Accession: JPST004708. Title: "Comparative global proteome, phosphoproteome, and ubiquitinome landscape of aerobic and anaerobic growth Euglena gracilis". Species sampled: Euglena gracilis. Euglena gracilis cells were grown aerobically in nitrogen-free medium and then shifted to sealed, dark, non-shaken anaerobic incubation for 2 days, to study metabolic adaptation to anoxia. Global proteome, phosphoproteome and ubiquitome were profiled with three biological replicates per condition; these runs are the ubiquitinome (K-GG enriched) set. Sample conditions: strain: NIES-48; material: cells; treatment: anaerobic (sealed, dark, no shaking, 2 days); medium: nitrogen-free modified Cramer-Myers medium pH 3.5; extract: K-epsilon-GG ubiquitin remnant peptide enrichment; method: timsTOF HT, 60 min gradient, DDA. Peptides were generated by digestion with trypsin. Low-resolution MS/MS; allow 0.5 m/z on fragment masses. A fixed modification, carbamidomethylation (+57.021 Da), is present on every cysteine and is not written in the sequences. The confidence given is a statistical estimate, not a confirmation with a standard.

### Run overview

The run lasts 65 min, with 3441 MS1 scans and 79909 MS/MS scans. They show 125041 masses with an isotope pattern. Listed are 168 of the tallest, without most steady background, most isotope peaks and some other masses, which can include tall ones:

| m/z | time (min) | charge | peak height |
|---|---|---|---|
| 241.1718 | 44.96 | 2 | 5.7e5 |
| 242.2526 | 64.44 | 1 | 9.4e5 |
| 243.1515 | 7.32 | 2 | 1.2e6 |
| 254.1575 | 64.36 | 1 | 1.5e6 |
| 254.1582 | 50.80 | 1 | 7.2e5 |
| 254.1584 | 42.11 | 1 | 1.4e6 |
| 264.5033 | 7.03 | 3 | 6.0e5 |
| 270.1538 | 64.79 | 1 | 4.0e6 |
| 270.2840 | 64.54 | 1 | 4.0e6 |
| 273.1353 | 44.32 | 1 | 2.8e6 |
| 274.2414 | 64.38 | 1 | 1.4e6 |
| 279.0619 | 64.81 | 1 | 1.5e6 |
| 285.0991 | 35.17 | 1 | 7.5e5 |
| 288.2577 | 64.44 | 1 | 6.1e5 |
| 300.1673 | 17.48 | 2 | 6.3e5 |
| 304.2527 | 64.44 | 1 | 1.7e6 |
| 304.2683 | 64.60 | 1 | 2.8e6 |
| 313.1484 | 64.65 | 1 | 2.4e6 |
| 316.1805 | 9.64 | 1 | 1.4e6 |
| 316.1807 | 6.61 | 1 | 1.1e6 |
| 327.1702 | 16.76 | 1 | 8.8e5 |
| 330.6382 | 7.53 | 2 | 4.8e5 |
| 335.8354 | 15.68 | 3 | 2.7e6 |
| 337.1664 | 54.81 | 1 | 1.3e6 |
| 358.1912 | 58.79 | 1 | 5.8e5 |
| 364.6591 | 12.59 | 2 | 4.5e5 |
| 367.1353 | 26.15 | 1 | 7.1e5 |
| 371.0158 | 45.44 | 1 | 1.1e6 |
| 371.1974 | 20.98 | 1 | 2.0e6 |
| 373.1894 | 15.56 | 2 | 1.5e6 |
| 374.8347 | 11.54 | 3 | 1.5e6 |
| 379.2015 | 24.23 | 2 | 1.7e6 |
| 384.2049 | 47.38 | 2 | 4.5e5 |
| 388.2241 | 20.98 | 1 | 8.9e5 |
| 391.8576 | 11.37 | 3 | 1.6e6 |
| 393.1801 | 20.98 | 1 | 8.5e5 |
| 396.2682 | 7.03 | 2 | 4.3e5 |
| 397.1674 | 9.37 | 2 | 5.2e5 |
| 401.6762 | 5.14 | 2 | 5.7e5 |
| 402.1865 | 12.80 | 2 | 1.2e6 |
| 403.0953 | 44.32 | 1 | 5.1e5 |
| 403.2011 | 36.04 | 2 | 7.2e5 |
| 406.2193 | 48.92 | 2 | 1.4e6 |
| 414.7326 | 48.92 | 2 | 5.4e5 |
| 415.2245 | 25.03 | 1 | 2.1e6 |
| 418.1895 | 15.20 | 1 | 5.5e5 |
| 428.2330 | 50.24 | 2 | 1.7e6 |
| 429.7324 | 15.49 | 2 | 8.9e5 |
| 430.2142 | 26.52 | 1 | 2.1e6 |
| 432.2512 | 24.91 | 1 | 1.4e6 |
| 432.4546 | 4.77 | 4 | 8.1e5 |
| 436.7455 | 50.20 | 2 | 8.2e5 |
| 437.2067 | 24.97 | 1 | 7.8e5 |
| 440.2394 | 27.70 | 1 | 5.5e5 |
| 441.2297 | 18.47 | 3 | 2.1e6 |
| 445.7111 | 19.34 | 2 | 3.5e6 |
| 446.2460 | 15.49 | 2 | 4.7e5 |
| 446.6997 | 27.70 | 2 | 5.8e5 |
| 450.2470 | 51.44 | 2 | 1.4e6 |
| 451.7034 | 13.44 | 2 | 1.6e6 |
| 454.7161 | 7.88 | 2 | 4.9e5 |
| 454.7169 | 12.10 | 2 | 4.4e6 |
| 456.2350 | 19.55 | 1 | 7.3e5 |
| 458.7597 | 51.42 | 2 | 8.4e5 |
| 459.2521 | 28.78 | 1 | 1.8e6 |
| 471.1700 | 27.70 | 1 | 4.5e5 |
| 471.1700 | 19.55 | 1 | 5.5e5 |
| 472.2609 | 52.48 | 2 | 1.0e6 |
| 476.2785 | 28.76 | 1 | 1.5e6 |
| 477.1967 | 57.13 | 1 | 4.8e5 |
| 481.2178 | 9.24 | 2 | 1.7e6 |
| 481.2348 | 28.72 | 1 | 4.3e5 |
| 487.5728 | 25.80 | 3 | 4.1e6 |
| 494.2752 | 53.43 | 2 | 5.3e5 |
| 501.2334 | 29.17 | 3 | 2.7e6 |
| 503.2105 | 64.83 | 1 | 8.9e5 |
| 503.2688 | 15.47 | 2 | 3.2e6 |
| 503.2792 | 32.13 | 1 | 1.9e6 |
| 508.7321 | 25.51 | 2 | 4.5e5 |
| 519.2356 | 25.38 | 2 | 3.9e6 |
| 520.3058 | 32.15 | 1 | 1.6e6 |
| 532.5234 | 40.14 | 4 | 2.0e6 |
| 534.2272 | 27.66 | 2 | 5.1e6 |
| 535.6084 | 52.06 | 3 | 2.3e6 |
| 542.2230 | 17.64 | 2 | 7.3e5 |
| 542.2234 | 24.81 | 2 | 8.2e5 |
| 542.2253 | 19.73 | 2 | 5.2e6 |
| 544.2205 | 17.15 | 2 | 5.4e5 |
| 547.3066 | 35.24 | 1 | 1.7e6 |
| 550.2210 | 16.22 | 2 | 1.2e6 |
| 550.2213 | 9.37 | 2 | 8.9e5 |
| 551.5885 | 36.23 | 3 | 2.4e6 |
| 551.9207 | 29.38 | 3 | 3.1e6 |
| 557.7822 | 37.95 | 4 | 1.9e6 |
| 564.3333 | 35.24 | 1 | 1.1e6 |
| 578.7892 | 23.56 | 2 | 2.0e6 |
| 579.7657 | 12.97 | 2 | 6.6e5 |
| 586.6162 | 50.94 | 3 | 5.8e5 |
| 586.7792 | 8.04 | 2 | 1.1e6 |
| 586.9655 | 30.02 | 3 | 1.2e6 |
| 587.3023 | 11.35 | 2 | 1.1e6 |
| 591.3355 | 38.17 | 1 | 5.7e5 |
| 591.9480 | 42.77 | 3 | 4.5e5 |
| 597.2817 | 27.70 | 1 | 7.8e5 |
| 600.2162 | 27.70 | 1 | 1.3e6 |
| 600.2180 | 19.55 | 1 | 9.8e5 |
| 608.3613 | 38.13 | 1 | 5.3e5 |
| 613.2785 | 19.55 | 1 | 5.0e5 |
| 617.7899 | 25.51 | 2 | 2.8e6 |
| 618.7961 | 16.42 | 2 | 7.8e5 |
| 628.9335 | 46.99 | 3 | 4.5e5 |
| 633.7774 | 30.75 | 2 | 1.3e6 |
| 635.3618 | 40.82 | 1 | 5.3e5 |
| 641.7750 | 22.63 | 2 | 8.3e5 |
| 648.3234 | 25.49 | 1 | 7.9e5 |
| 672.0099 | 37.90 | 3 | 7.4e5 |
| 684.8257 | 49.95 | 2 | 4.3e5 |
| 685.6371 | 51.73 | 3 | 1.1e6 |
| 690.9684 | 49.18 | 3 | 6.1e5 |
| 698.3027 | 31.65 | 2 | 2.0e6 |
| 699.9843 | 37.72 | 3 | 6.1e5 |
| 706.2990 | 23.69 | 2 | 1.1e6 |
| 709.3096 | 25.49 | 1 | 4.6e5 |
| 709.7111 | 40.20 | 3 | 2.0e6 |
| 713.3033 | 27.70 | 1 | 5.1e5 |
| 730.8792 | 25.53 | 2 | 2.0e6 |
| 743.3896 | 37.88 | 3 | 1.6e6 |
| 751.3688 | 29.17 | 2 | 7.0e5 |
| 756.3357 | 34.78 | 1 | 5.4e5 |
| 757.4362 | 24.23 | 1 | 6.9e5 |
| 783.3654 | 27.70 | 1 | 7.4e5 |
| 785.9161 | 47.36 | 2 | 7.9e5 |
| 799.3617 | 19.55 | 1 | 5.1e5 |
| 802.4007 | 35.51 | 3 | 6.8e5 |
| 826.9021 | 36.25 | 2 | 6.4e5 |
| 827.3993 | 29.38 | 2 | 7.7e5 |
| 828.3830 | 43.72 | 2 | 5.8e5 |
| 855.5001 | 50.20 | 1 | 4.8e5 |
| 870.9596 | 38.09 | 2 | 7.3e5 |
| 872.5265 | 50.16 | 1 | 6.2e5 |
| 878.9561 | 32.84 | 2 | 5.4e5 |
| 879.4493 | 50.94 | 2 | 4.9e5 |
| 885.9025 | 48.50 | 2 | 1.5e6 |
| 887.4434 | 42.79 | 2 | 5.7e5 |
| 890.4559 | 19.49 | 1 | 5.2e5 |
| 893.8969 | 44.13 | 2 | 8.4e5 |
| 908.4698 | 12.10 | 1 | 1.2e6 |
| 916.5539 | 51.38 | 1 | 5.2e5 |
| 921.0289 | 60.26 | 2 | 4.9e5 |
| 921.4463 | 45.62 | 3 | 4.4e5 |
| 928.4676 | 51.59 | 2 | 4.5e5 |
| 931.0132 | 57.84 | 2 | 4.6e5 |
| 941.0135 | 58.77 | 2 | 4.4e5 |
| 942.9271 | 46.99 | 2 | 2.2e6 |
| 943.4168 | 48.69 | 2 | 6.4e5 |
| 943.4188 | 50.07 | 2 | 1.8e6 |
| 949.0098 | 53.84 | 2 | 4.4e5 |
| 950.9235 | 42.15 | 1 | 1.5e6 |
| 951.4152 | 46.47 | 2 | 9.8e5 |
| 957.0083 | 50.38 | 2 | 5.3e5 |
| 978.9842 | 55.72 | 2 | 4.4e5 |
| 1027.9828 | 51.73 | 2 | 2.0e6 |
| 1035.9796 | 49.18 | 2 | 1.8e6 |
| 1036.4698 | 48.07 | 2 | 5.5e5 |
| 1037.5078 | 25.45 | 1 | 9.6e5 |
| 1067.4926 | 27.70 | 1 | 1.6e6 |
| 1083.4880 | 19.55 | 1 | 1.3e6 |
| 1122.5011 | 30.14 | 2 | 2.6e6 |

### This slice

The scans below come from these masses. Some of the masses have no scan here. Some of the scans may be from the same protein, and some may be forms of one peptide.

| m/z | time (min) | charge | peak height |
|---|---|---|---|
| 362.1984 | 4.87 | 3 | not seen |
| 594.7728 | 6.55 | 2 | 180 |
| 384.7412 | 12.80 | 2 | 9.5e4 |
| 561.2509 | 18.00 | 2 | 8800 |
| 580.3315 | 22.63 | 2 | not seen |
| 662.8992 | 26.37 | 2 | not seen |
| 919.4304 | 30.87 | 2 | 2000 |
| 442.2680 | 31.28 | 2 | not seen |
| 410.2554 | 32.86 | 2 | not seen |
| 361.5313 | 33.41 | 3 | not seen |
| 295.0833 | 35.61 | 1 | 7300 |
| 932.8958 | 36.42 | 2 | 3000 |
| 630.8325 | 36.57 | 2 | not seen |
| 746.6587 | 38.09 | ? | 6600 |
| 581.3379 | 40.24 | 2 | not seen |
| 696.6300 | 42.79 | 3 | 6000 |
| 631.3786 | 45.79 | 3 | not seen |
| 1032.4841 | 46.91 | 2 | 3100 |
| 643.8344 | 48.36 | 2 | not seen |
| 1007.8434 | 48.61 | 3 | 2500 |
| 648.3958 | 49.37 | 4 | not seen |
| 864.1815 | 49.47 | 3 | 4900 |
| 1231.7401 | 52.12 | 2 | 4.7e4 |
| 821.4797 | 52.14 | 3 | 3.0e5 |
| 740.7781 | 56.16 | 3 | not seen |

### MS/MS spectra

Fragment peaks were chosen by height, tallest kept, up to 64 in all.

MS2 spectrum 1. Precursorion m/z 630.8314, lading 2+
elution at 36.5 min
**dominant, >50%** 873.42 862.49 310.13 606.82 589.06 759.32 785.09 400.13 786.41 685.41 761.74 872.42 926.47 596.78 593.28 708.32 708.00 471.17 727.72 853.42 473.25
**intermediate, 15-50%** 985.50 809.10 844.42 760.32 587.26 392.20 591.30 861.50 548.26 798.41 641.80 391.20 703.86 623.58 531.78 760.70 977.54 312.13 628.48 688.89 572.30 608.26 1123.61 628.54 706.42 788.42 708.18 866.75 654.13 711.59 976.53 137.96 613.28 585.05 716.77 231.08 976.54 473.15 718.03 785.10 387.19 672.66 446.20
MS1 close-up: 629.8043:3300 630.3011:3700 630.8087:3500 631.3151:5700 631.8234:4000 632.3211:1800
Annotated peaks:
400.13 b3
759.32 b6
760.32 b6 isotope
861.50 y7
872.42 b7
976.53 y8
985.50 b8
1123.61 y9
Putative peptide: HFDPVYLIEK
Chance of being right: 0.90
From: Phosphoribulokinase, chloroplastic (PRK, Q24LT0, Euglena gracilis)

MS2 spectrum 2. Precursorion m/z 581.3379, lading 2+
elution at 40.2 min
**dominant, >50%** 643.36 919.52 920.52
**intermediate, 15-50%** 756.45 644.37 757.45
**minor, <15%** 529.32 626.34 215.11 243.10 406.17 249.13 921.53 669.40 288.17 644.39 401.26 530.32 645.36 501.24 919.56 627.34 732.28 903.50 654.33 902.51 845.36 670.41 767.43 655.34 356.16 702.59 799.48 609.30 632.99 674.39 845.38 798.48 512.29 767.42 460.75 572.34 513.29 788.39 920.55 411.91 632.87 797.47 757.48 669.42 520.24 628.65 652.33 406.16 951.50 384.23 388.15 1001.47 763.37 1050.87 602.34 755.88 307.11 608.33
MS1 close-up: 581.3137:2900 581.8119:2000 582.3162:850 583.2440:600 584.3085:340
Annotated peaks:
215.11 a2
243.10 b2
288.17 y2
384.23 y3-NH3
388.15 b3-H2O
401.26 y3
406.17 b3
501.24 b4-H2O
512.29 y4-NH3
529.32 y4
530.32 y4 isotope
572.34 p-H2O 2+
626.34 y5-NH3
627.34 y5-NH3 isotope
643.36 y5
644.37 y5 isotope
756.45 y6
757.45 y6 isotope
902.51 y7-NH3
919.52 y7
Putative peptide: EIYINQLIR
Chance of being right: 0.99
From: 60S large subunit ribosomal protein uL30 (A0A7L5NWJ9, Euglena gracilis)

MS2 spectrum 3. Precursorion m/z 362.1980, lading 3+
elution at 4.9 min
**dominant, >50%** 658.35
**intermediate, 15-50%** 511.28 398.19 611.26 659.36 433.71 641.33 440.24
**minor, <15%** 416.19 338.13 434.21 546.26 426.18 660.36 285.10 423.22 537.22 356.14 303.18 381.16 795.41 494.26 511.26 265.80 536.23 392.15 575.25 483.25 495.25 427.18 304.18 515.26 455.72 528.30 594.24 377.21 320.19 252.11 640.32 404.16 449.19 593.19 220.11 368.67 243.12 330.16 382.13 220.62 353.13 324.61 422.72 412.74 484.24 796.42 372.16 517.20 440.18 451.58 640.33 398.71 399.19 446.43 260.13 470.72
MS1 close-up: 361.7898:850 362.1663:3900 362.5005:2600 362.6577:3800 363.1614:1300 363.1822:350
Annotated peaks:
285.10 y2-H2O
303.18 y2
398.19 y6 2+
423.22 y3-NH3
433.71 y7 2+
440.24 y3
455.72 b8 2+
511.28 y4
641.33 y5-NH3
658.35 y5
659.36 y5 isotope
795.41 y6
796.42 y6 isotope
Putative peptide: AFAHFAHKR
Chance of being right: 0.99
From: 60S large subunit ribosomal protein uL30 (A0A7L5NWJ9, Euglena gracilis)

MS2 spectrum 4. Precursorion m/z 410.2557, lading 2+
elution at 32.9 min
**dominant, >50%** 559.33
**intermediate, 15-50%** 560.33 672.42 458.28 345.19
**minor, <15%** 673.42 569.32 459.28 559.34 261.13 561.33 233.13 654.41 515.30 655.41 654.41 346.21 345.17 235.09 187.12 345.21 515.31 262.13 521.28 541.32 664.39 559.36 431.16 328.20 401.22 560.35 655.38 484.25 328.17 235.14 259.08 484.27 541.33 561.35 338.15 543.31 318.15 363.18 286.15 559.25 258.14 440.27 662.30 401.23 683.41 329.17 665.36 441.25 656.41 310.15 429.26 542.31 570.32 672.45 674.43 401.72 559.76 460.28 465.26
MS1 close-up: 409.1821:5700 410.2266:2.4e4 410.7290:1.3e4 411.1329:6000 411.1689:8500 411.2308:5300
Annotated peaks:
233.13 a2
261.13 b2
345.19 y3
458.28 y4
459.28 y4 isotope
559.33 y5
654.41 y6-H2O
672.42 y6
Putative peptide: FLTLAVR
Chance of being right: 0.90
From: Histone H2A (P40279, Euglena gracilis)

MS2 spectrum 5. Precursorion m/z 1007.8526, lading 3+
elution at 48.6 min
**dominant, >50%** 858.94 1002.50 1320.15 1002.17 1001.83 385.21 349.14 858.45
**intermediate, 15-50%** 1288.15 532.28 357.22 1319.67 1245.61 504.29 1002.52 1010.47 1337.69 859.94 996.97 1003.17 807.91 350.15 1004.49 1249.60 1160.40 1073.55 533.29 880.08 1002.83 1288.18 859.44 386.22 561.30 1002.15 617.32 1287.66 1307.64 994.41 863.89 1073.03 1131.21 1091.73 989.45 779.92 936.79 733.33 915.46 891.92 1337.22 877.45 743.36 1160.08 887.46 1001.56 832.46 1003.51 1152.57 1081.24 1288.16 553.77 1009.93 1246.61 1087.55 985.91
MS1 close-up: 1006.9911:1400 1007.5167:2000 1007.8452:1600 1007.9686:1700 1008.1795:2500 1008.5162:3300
Annotated peaks:
349.14 y3
385.21 b4
386.22 b4 isotope
532.28 b5
561.30 y5
779.92 b17 2+
807.91 b18 2+
858.94 b19 2+
863.89 y17 2+
877.45 y8
880.08 y27 3+
887.46 b20 2+
891.92 y18 2+
915.46 b21 2+
936.79 y29 3+
989.45 y9-NH3
996.97 y20 2+
1002.17 p-H2O 3+
1073.03 b23 2+
1160.40 y23 2+
1245.61 y26 2+
1249.60 y11
1288.15 b27 2+
1337.22 b28 2+
Putative peptide: LTGIFGGGKPTPLGGGFGTGGWETNTLVSDK
Chance of being right: 0.99
From: Phosphoribulokinase, chloroplastic (PRK, Q24LT0, Euglena gracilis)

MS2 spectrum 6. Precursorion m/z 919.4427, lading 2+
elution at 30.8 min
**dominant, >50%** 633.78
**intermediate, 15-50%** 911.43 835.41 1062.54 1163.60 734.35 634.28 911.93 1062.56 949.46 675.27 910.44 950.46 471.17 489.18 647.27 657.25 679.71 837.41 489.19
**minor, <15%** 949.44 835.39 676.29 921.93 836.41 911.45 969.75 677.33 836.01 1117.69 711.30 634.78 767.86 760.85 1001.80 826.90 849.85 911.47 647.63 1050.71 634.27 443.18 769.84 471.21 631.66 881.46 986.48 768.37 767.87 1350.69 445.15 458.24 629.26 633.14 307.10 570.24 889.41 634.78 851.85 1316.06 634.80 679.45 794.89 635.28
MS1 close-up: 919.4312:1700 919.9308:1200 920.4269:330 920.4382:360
Annotated peaks:
458.24 y4-H2O
471.17 b6-H2O
489.18 b6
647.27 a7
657.25 b7-H2O
675.27 b7
677.33 y6
734.35 y7
767.86 y15 2+
835.41 y8
889.41 b9
910.44 p-H2O 2+
911.43 p-NH3 2+
949.46 y9
986.48 b10-NH3
1062.54 y10
1163.60 y11
Putative peptide: TMAGGAWTLNTGNSTTVR
Chance of being right: 0.99
From: 60S large subunit ribosomal protein eL43 (A0A7L5NUA1, Euglena gracilis)

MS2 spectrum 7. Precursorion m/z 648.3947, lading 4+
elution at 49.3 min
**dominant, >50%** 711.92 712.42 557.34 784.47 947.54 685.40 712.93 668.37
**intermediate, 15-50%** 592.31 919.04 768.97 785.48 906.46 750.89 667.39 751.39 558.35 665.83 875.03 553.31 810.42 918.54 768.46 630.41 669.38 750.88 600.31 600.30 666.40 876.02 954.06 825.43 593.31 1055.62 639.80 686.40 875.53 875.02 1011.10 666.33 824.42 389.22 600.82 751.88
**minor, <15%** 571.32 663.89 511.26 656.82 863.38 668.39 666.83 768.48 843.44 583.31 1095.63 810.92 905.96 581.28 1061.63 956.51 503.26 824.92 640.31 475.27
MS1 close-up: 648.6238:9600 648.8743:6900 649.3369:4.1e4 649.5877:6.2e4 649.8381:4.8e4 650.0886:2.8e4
Annotated peaks:
389.22 y2
553.31 b6-H2O
571.32 b6
630.41 y4
666.40 b7-H2O
711.92 y11 2+
768.97 y12 2+
810.92 b17 2+
875.02 y15 2+ or b18 2+
919.04 y16 2+
954.06 y17 2+
956.51 b11
1055.62 b12
Putative peptide: LLSGVTIASGGVLPNIQQVLLKK(gg)K
Chance of being right: 0.65
Competing matches: LLSGVTIASGGVLPNIQQVLLK(gg)KK - 0.25
Too few site-determining ions to place the modification firmly.
From: Histone H2A (P40279, Euglena gracilis)

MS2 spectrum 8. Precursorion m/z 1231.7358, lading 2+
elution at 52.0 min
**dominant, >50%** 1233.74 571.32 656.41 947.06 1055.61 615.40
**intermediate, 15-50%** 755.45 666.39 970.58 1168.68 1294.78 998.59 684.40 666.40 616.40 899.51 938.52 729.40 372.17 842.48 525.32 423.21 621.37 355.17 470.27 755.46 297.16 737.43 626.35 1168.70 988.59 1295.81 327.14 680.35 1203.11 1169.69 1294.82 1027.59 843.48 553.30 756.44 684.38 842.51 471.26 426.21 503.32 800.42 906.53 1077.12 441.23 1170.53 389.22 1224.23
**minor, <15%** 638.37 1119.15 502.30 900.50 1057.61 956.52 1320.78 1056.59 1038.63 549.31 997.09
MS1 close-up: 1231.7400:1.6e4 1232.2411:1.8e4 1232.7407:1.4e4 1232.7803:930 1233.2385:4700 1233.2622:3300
Annotated peaks:
372.17 y2-NH3
389.22 y2
470.27 b5
502.30 y3
553.30 b6-H2O
571.32 b6
615.40 y4
656.41 a7
666.39 b7-H2O
684.40 b7
737.43 b8-H2O
755.45 b8
842.48 y6 or b9
899.51 b10
900.50 b10 isotope
938.52 b11-H2O
947.06 y17 2+
956.52 b11
970.58 y7
997.09 y18 2+
1027.59 a12
1055.61 b12
1056.59 b12 isotope
1168.68 b13
1294.78 y10
Putative peptide: LLSGVTIASGGVLPNIQQVLLK(gg)K
Chance of being right: 0.95
From: Histone H2A (P40279, Euglena gracilis)

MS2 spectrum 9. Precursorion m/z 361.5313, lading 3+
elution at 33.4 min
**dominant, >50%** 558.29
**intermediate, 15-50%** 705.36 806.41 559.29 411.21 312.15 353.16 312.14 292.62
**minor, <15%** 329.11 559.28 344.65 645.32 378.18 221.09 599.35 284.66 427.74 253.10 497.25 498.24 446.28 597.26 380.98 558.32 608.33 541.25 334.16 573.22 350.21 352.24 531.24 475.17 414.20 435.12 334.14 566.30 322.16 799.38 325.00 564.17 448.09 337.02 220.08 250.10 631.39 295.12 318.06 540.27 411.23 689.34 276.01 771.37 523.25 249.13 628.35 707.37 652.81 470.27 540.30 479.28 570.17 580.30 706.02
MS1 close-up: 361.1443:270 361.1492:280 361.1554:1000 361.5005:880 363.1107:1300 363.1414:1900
Annotated peaks:
249.13 a2
295.12 y2-NH3
312.15 y2
350.21 a3
353.16 y5 2+
378.18 b3
411.21 y3
558.29 y4
705.36 y5
771.37 b6
806.41 y6
Putative peptide: YLTFFVHR
Chance of being right: 0.98
From: Large ribosomal subunit protein uL2c (rpl2, P19165, Euglena gracilis)

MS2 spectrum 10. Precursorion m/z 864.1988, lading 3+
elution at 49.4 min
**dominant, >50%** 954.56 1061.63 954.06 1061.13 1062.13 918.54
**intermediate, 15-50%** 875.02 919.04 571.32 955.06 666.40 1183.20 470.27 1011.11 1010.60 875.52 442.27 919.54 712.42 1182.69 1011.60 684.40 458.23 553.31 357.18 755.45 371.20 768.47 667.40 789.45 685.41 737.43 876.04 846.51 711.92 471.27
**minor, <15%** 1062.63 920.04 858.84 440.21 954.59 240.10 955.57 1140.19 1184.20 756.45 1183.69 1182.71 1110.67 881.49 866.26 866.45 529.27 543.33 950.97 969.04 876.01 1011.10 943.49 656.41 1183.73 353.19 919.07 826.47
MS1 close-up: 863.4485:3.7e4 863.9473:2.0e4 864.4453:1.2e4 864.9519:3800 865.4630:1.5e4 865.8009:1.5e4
Annotated peaks:
353.19 b4-H2O
371.20 b4
470.27 b5
471.27 b5 isotope
543.33 a6
553.31 b6-H2O
571.32 b6
656.41 a7
666.40 b7-H2O
667.40 b7-H2O isotope
684.40 b7
711.92 y11 2+
737.43 b8-H2O
755.45 b8
756.45 b8 isotope
768.47 y12 2+
846.51 y14 2+
875.02 y15 2+ or b18 2+
881.49 b10-H2O
918.54 y16 2+
954.56 y17 2+
1011.11 y18 2+
1061.63 y19 2+
1110.67 y20 2+
1183.20 y22 2+
Putative peptide: LLSGVTIASGGVLPNIQQVLLK(gg)KK
Chance of being right: 0.50
Competing matches: LLSGVTIASGGVLPNIQQVLLKK(gg)K - 0.40
Too few site-determining ions to place the modification firmly.
From: Histone H2A (P40279, Euglena gracilis)

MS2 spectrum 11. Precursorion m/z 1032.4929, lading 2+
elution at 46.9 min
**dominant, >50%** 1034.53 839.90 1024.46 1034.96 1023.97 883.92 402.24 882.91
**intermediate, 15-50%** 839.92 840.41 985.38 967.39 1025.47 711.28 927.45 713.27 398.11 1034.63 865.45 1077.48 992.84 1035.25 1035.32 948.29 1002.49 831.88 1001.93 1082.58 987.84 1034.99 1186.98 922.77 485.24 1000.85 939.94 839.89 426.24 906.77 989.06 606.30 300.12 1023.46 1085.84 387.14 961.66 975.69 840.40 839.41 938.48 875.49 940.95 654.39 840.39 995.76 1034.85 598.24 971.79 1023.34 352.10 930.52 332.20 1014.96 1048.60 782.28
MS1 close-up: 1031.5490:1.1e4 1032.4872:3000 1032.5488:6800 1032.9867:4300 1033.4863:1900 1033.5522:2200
Annotated peaks:
300.12 b3
387.14 b4
402.24 y4
598.24 b7
713.27 b8
839.41 y17 2+
875.49 y8
882.91 y18 2+
939.94 y19 2+
967.39 b11-H2O
985.38 b11
1023.46 p-H2O 2+
Putative peptide: GQNSPGGDNGTGFMQTLAALK
Chance of being right: 0.85
From: Phosphoribulokinase, chloroplastic (PRK, Q24LT0, Euglena gracilis)

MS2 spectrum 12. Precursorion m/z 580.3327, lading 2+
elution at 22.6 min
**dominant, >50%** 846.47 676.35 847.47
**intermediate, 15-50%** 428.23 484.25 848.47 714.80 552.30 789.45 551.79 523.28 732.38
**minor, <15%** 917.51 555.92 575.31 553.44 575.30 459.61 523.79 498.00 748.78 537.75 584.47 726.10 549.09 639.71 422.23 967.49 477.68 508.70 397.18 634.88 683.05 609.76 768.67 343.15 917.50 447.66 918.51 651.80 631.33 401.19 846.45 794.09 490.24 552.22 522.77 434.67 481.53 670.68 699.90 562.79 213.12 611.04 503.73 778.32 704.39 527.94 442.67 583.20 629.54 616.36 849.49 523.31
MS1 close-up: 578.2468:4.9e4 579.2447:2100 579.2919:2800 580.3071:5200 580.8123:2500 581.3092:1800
Annotated peaks:
343.15 a3
428.23 y4
484.25 b4
575.31 y5
676.35 y6
732.38 b6
789.45 y7
846.47 y8
847.47 y8 isotope
917.51 y9
918.51 y9 isotope
967.49 b9-H2O
Putative peptide: K(gg)AGLTFPVGR
Chance of being right: 0.99
From: Histone H2A (P40279, Euglena gracilis)

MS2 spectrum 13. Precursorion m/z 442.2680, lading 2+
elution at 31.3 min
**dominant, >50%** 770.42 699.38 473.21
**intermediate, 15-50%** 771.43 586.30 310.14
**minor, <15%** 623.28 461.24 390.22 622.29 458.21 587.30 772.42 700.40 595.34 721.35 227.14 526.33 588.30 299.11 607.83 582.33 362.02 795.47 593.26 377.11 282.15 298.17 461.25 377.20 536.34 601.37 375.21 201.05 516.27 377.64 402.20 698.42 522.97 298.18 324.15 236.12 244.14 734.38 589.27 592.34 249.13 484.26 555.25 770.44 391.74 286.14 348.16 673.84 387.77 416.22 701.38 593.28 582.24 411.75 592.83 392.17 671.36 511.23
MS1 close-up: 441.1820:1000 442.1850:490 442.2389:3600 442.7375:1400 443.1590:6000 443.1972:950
Annotated peaks:
298.17 b3
310.14 y2
473.21 y3
586.30 y4
587.30 y4 isotope
699.38 y5
700.40 y5 isotope
770.42 y6
Putative peptide: IALIYYK
Chance of being right: 0.99
From: Large ribosomal subunit protein uL2c (rpl2, P19165, Euglena gracilis)

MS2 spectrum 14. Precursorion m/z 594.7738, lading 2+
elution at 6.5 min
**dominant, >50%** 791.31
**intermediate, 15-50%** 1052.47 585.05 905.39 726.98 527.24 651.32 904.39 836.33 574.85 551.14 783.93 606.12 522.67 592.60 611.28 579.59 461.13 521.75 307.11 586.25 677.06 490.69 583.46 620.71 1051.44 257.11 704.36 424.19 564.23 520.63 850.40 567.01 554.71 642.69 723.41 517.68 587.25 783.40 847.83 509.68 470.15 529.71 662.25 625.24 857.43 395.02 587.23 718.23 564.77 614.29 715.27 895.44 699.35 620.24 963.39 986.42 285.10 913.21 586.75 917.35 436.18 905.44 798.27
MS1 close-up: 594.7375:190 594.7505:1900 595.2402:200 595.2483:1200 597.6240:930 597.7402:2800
Annotated peaks:
257.11 a2
285.10 b2
527.24 b4
662.25 y7
791.31 y8
904.39 y9
1051.44 y10
Putative peptide: HFIEGGDSGNR
Chance of being right: 0.60
From: 60S large subunit ribosomal protein uL30 (A0A7L5NWJ9, Euglena gracilis), if the peptide is right

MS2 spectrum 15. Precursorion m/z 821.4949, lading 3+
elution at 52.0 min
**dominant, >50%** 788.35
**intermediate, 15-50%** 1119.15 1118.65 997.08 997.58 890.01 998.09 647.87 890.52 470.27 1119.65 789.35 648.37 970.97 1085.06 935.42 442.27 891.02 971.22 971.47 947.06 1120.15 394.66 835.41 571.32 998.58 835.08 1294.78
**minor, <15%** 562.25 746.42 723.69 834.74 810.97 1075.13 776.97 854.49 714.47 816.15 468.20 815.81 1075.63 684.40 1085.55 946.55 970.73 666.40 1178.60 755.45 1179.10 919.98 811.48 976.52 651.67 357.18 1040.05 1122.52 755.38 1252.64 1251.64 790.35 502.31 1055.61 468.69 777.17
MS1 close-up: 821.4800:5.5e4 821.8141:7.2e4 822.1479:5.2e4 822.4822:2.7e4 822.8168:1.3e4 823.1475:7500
Same neutral mass as scan 8, at another charge and at about the same time. Recurring here: scan 8's b7, b8, b12, y3, y7, y10, y17 2+ and y18 2+.
Annotated peaks:
470.27 b5
502.31 y3
571.32 b6
647.87 y10 2+
666.40 b7-H2O
684.40 b7
714.47 y5
755.45 b8
810.97 y14 2+ or b17 2+
815.81 p-H2O 3+
854.49 y15 2+
890.01 y16 2+
947.06 y17 2+
970.73 y7
997.08 y18 2+
1055.61 b12
1075.13 y20 2+
1119.15 y21 2+
1294.78 y10
Putative peptide: LLSGVTIASGGVLPNIQQVLLK(gg)K
Chance of being right: 0.90
Competing matches: LLSGVTIASGGVLPNIQQVLLKK(gg) - 0.05
Too few site-determining ions to place the modification firmly.
From: Histone H2A (P40279, Euglena gracilis)

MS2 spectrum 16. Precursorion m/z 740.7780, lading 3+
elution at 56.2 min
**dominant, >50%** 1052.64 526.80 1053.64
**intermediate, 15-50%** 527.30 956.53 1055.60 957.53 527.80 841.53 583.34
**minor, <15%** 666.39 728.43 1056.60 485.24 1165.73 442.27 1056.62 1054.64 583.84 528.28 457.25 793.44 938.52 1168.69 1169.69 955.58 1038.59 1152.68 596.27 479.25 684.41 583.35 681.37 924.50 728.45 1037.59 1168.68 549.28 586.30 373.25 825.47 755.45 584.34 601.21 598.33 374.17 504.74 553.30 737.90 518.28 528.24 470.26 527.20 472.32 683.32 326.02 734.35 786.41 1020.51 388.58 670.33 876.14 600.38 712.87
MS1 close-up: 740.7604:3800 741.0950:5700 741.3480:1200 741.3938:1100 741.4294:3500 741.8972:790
Compared with scan 8, the neutral mass is about 242.14 Da lighter. Shared peaks include scan 8's b5, b7, b8, b11, b12 and b13. Shifted by that mass, divided by the ion's charge: scan 8's y4 to 373.25 (y3 here), y7 to 728.43 (y6 here), y10 to 1052.64 (y9 here), y18 2+ to 876.14 (y17 2+ here).
Annotated peaks:
373.25 y3
442.27 a5
470.26 b5
472.32 y4
526.80 y9 2+
553.30 b6-H2O
583.34 y5-NH3 or y10 2+
600.38 y5
666.39 b7-H2O
684.41 b7
728.43 y6
737.90 b16-H2O 2+
755.45 b8
841.53 y7
876.14 y17 2+
924.50 b19 2+
938.52 y8-NH3 or b11-H2O
955.58 y8
956.53 b11
957.53 b11 isotope
1052.64 y9
1053.64 y9 isotope
1055.60 b12
1056.60 b12 isotope
1165.73 y10
1168.69 b13
Putative peptide: LLSGVTIASGGVLPNIQQVLLK
Chance of being right: 0.99
From: Histone H2A (P40279, Euglena gracilis)

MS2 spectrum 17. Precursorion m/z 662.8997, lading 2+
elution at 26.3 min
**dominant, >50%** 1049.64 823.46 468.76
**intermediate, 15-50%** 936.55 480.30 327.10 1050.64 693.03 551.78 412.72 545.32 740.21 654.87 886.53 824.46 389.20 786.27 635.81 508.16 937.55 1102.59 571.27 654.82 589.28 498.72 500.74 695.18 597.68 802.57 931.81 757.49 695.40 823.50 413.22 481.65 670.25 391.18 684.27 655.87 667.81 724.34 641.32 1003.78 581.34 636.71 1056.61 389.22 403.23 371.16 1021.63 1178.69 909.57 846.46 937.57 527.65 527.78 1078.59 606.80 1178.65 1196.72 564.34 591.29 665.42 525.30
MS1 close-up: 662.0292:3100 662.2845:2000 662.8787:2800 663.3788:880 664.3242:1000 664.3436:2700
Annotated peaks:
389.20 y3
468.76 b8 2+
480.30 b4
564.34 b5-NH3
581.34 b5
654.87 p-NH3 2+
695.40 b6
823.46 b7
936.55 b8
937.55 b8 isotope
1021.63 a9
1049.64 b9
1050.64 b9 isotope
1178.69 b10
Putative peptide: RLPITNQLIEK
Chance of being right: 0.80
From: 60S large subunit ribosomal protein uL30 (A0A7L5NWJ9, Euglena gracilis), if the peptide is right

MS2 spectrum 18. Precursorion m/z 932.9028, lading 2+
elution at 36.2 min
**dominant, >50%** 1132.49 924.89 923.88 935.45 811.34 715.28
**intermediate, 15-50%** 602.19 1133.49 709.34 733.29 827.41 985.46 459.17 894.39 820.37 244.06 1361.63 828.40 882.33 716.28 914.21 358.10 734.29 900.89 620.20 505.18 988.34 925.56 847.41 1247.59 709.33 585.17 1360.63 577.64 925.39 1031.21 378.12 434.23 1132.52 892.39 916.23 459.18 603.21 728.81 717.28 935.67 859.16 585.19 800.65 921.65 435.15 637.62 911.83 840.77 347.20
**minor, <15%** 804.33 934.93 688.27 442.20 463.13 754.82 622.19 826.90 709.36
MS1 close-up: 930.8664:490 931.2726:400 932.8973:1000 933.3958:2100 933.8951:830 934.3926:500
Annotated peaks:
244.06 b2
347.20 y3
358.10 b3
434.23 y4
505.18 b4
602.19 b5-H2O
620.20 b5
709.34 y6
715.28 b6-H2O
733.29 b6
734.29 b6 isotope
811.34 y13 2+
820.37 y7-H2O
923.88 p-H2O 2+
924.89 p-NH3 2+
985.46 y8
1132.49 y9
1360.63 y11
Putative peptide: ENNFDLM(ox)FEQM(ox)SSLK
Chance of being right: 0.99
From: Phosphoribulokinase, chloroplastic (PRK, Q24LT0, Euglena gracilis)

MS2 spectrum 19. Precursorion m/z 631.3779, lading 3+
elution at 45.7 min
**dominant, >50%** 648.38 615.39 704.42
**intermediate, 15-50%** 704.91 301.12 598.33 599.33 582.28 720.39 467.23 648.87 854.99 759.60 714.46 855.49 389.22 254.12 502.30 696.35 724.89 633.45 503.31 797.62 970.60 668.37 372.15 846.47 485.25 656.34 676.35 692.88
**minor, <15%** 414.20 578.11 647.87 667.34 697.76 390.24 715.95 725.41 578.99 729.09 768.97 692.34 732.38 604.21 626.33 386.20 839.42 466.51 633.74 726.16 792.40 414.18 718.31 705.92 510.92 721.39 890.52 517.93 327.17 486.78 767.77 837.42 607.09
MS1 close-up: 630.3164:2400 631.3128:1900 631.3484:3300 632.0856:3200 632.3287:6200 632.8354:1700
Against scan 8, the neutral mass is about 570.35 Da lighter. Shared peaks include scan 8's y2, y3, y4 and y7. Moved by the same mass: scan 8's b11 to 386.20 (b5 here), b12 to 485.25 (b6 here), b13 to 598.33 (b7 here).
Annotated peaks:
254.12 b3-H2O
301.12 a4
372.15 y2-NH3
386.20 b5
389.22 y2
467.23 b6-H2O
485.25 b6
502.30 y3
598.33 b7
615.39 y4
648.38 y10 2+
704.42 y11 2+
714.46 y5
970.60 y7
Putative peptide: IASGGVLPNIQQVLLK(gg)K
Chance of being right: 0.85
Competing matches: IASGGVLPNIQQVLLKK(gg) - 0.15
Too few site-determining ions to place the modification firmly.
From: Histone H2A (P40279, Euglena gracilis)

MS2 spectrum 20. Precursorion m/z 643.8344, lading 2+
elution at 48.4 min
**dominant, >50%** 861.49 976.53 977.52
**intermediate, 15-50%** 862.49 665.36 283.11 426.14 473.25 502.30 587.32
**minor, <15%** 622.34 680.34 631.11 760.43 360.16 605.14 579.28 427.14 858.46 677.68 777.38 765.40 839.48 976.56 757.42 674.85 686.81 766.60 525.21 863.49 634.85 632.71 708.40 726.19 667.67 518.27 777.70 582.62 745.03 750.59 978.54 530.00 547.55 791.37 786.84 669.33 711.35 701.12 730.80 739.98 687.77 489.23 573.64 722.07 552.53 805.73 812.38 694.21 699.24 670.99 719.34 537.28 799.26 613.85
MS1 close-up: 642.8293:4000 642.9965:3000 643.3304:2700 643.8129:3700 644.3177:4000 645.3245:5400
Annotated peaks:
283.11 a2
426.14 b3
502.30 y4
622.34 b5
634.85 p-H2O 2+
665.36 y5
861.49 y7
862.49 y7 isotope
976.53 y8
Putative peptide: YFDPVYLIEK
Chance of being right: 0.90
From: a variant or close relative of Phosphoribulokinase, chloroplastic (PRK, Q24LT0, Euglena gracilis)

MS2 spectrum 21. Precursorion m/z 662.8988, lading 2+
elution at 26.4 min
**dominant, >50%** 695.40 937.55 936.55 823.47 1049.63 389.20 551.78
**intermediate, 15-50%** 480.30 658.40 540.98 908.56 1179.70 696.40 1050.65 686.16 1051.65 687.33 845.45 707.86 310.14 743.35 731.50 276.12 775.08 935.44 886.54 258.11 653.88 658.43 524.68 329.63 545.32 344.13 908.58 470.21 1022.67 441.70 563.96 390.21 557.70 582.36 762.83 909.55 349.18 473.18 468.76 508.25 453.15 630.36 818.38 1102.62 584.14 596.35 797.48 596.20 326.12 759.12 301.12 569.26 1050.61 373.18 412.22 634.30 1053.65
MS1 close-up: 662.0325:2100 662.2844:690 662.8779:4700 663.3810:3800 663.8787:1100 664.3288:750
Annotated peaks:
258.11 y2-H2O
276.12 y2
349.18 b3-H2O
389.20 y3
390.21 y3 isotope
480.30 b4
630.36 y5
653.88 p-H2O 2+
695.40 b6
696.40 b6 isotope
823.47 b7
845.45 y7
908.58 a8
936.55 b8
1049.63 b9
1050.61 b9 isotope
Putative peptide: RLPITNQLIEK
Chance of being right: 0.70
From: 60S large subunit ribosomal protein uL30 (A0A7L5NWJ9, Euglena gracilis), if the peptide is right

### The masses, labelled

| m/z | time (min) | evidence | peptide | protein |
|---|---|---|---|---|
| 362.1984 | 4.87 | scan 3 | AFAHFAHKR | 60S large subunit ribosomal protein uL30 (A0A7L5NWJ9) |
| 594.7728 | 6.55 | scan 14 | HFIEGGDSGNR (uncertain) | 60S large subunit ribosomal protein uL30 (A0A7L5NWJ9), if the peptide is right |
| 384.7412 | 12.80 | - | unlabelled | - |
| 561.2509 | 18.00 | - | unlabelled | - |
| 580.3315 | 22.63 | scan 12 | K(gg)AGLTFPVGR | Histone H2A (P40279) |
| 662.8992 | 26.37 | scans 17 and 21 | RLPITNQLIEK (uncertain) | 60S large subunit ribosomal protein uL30 (A0A7L5NWJ9), if the peptide is right |
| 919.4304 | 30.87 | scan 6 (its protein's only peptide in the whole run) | TMAGGAWTLNTGNSTTVR | 60S large subunit ribosomal protein eL43 (A0A7L5NUA1) (rests on one peptide) |
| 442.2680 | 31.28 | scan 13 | IALIYYK | rpl2 |
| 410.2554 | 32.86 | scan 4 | FLTLAVR | Histone H2A (P40279) |
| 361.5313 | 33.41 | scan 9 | YLTFFVHR | rpl2 |
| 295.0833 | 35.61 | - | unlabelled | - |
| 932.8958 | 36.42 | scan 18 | ENNFDLM(ox)FEQM(ox)SSLK | PRK |
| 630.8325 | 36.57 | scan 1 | HFDPVYLIEK | PRK |
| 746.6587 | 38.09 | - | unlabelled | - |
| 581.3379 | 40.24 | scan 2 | EIYINQLIR | 60S large subunit ribosomal protein uL30 (A0A7L5NWJ9) |
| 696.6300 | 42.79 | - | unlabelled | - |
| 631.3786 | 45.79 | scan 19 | IASGGVLPNIQQVLLK(gg)K (site uncertain) | Histone H2A (P40279) |
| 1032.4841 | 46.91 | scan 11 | GQNSPGGDNGTGFMQTLAALK | PRK |
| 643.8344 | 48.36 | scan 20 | YFDPVYLIEK | a variant or close relative of PRK |
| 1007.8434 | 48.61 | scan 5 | LTGIFGGGKPTPLGGGFGTGGWETNTLVSDK | PRK |
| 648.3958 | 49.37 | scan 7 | LLSGVTIASGGVLPNIQQVLLKK(gg)K (site uncertain) | Histone H2A (P40279) |
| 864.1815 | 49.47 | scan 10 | LLSGVTIASGGVLPNIQQVLLK(gg)KK (site uncertain) | Histone H2A (P40279) |
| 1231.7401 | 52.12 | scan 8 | LLSGVTIASGGVLPNIQQVLLK(gg)K | Histone H2A (P40279) |
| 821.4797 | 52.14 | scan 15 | LLSGVTIASGGVLPNIQQVLLK(gg)K (site uncertain) | Histone H2A (P40279) |
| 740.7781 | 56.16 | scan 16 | LLSGVTIASGGVLPNIQQVLLK | Histone H2A (P40279) |

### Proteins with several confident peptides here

- Scans 1, 5, 11, 18 and 20: 5 peptides of Phosphoribulokinase, chloroplastic (PRK, Q24LT0, Euglena gracilis) or of its close relatives.
- Scans 2 and 3: 2 peptides of 60S large subunit ribosomal protein uL30 (A0A7L5NWJ9, Euglena gracilis). These scans cover residues 153-161 and 231-239 of its 242 residues. Scans 14, 17 and 21 may belong here too.
- Scans 4, 7, 8, 10, 12, 15, 16 and 19: 6 peptides of Histone H2A (P40279, Euglena gracilis). These scans cover residues 35-44, 97-103 and 111-134 of its 136 residues.
- Scans 9 and 13: 2 peptides of Large ribosomal subunit protein uL2c (rpl2, P19165, Euglena gracilis). These scans cover residues 32-39 and 91-97 of its 277 residues.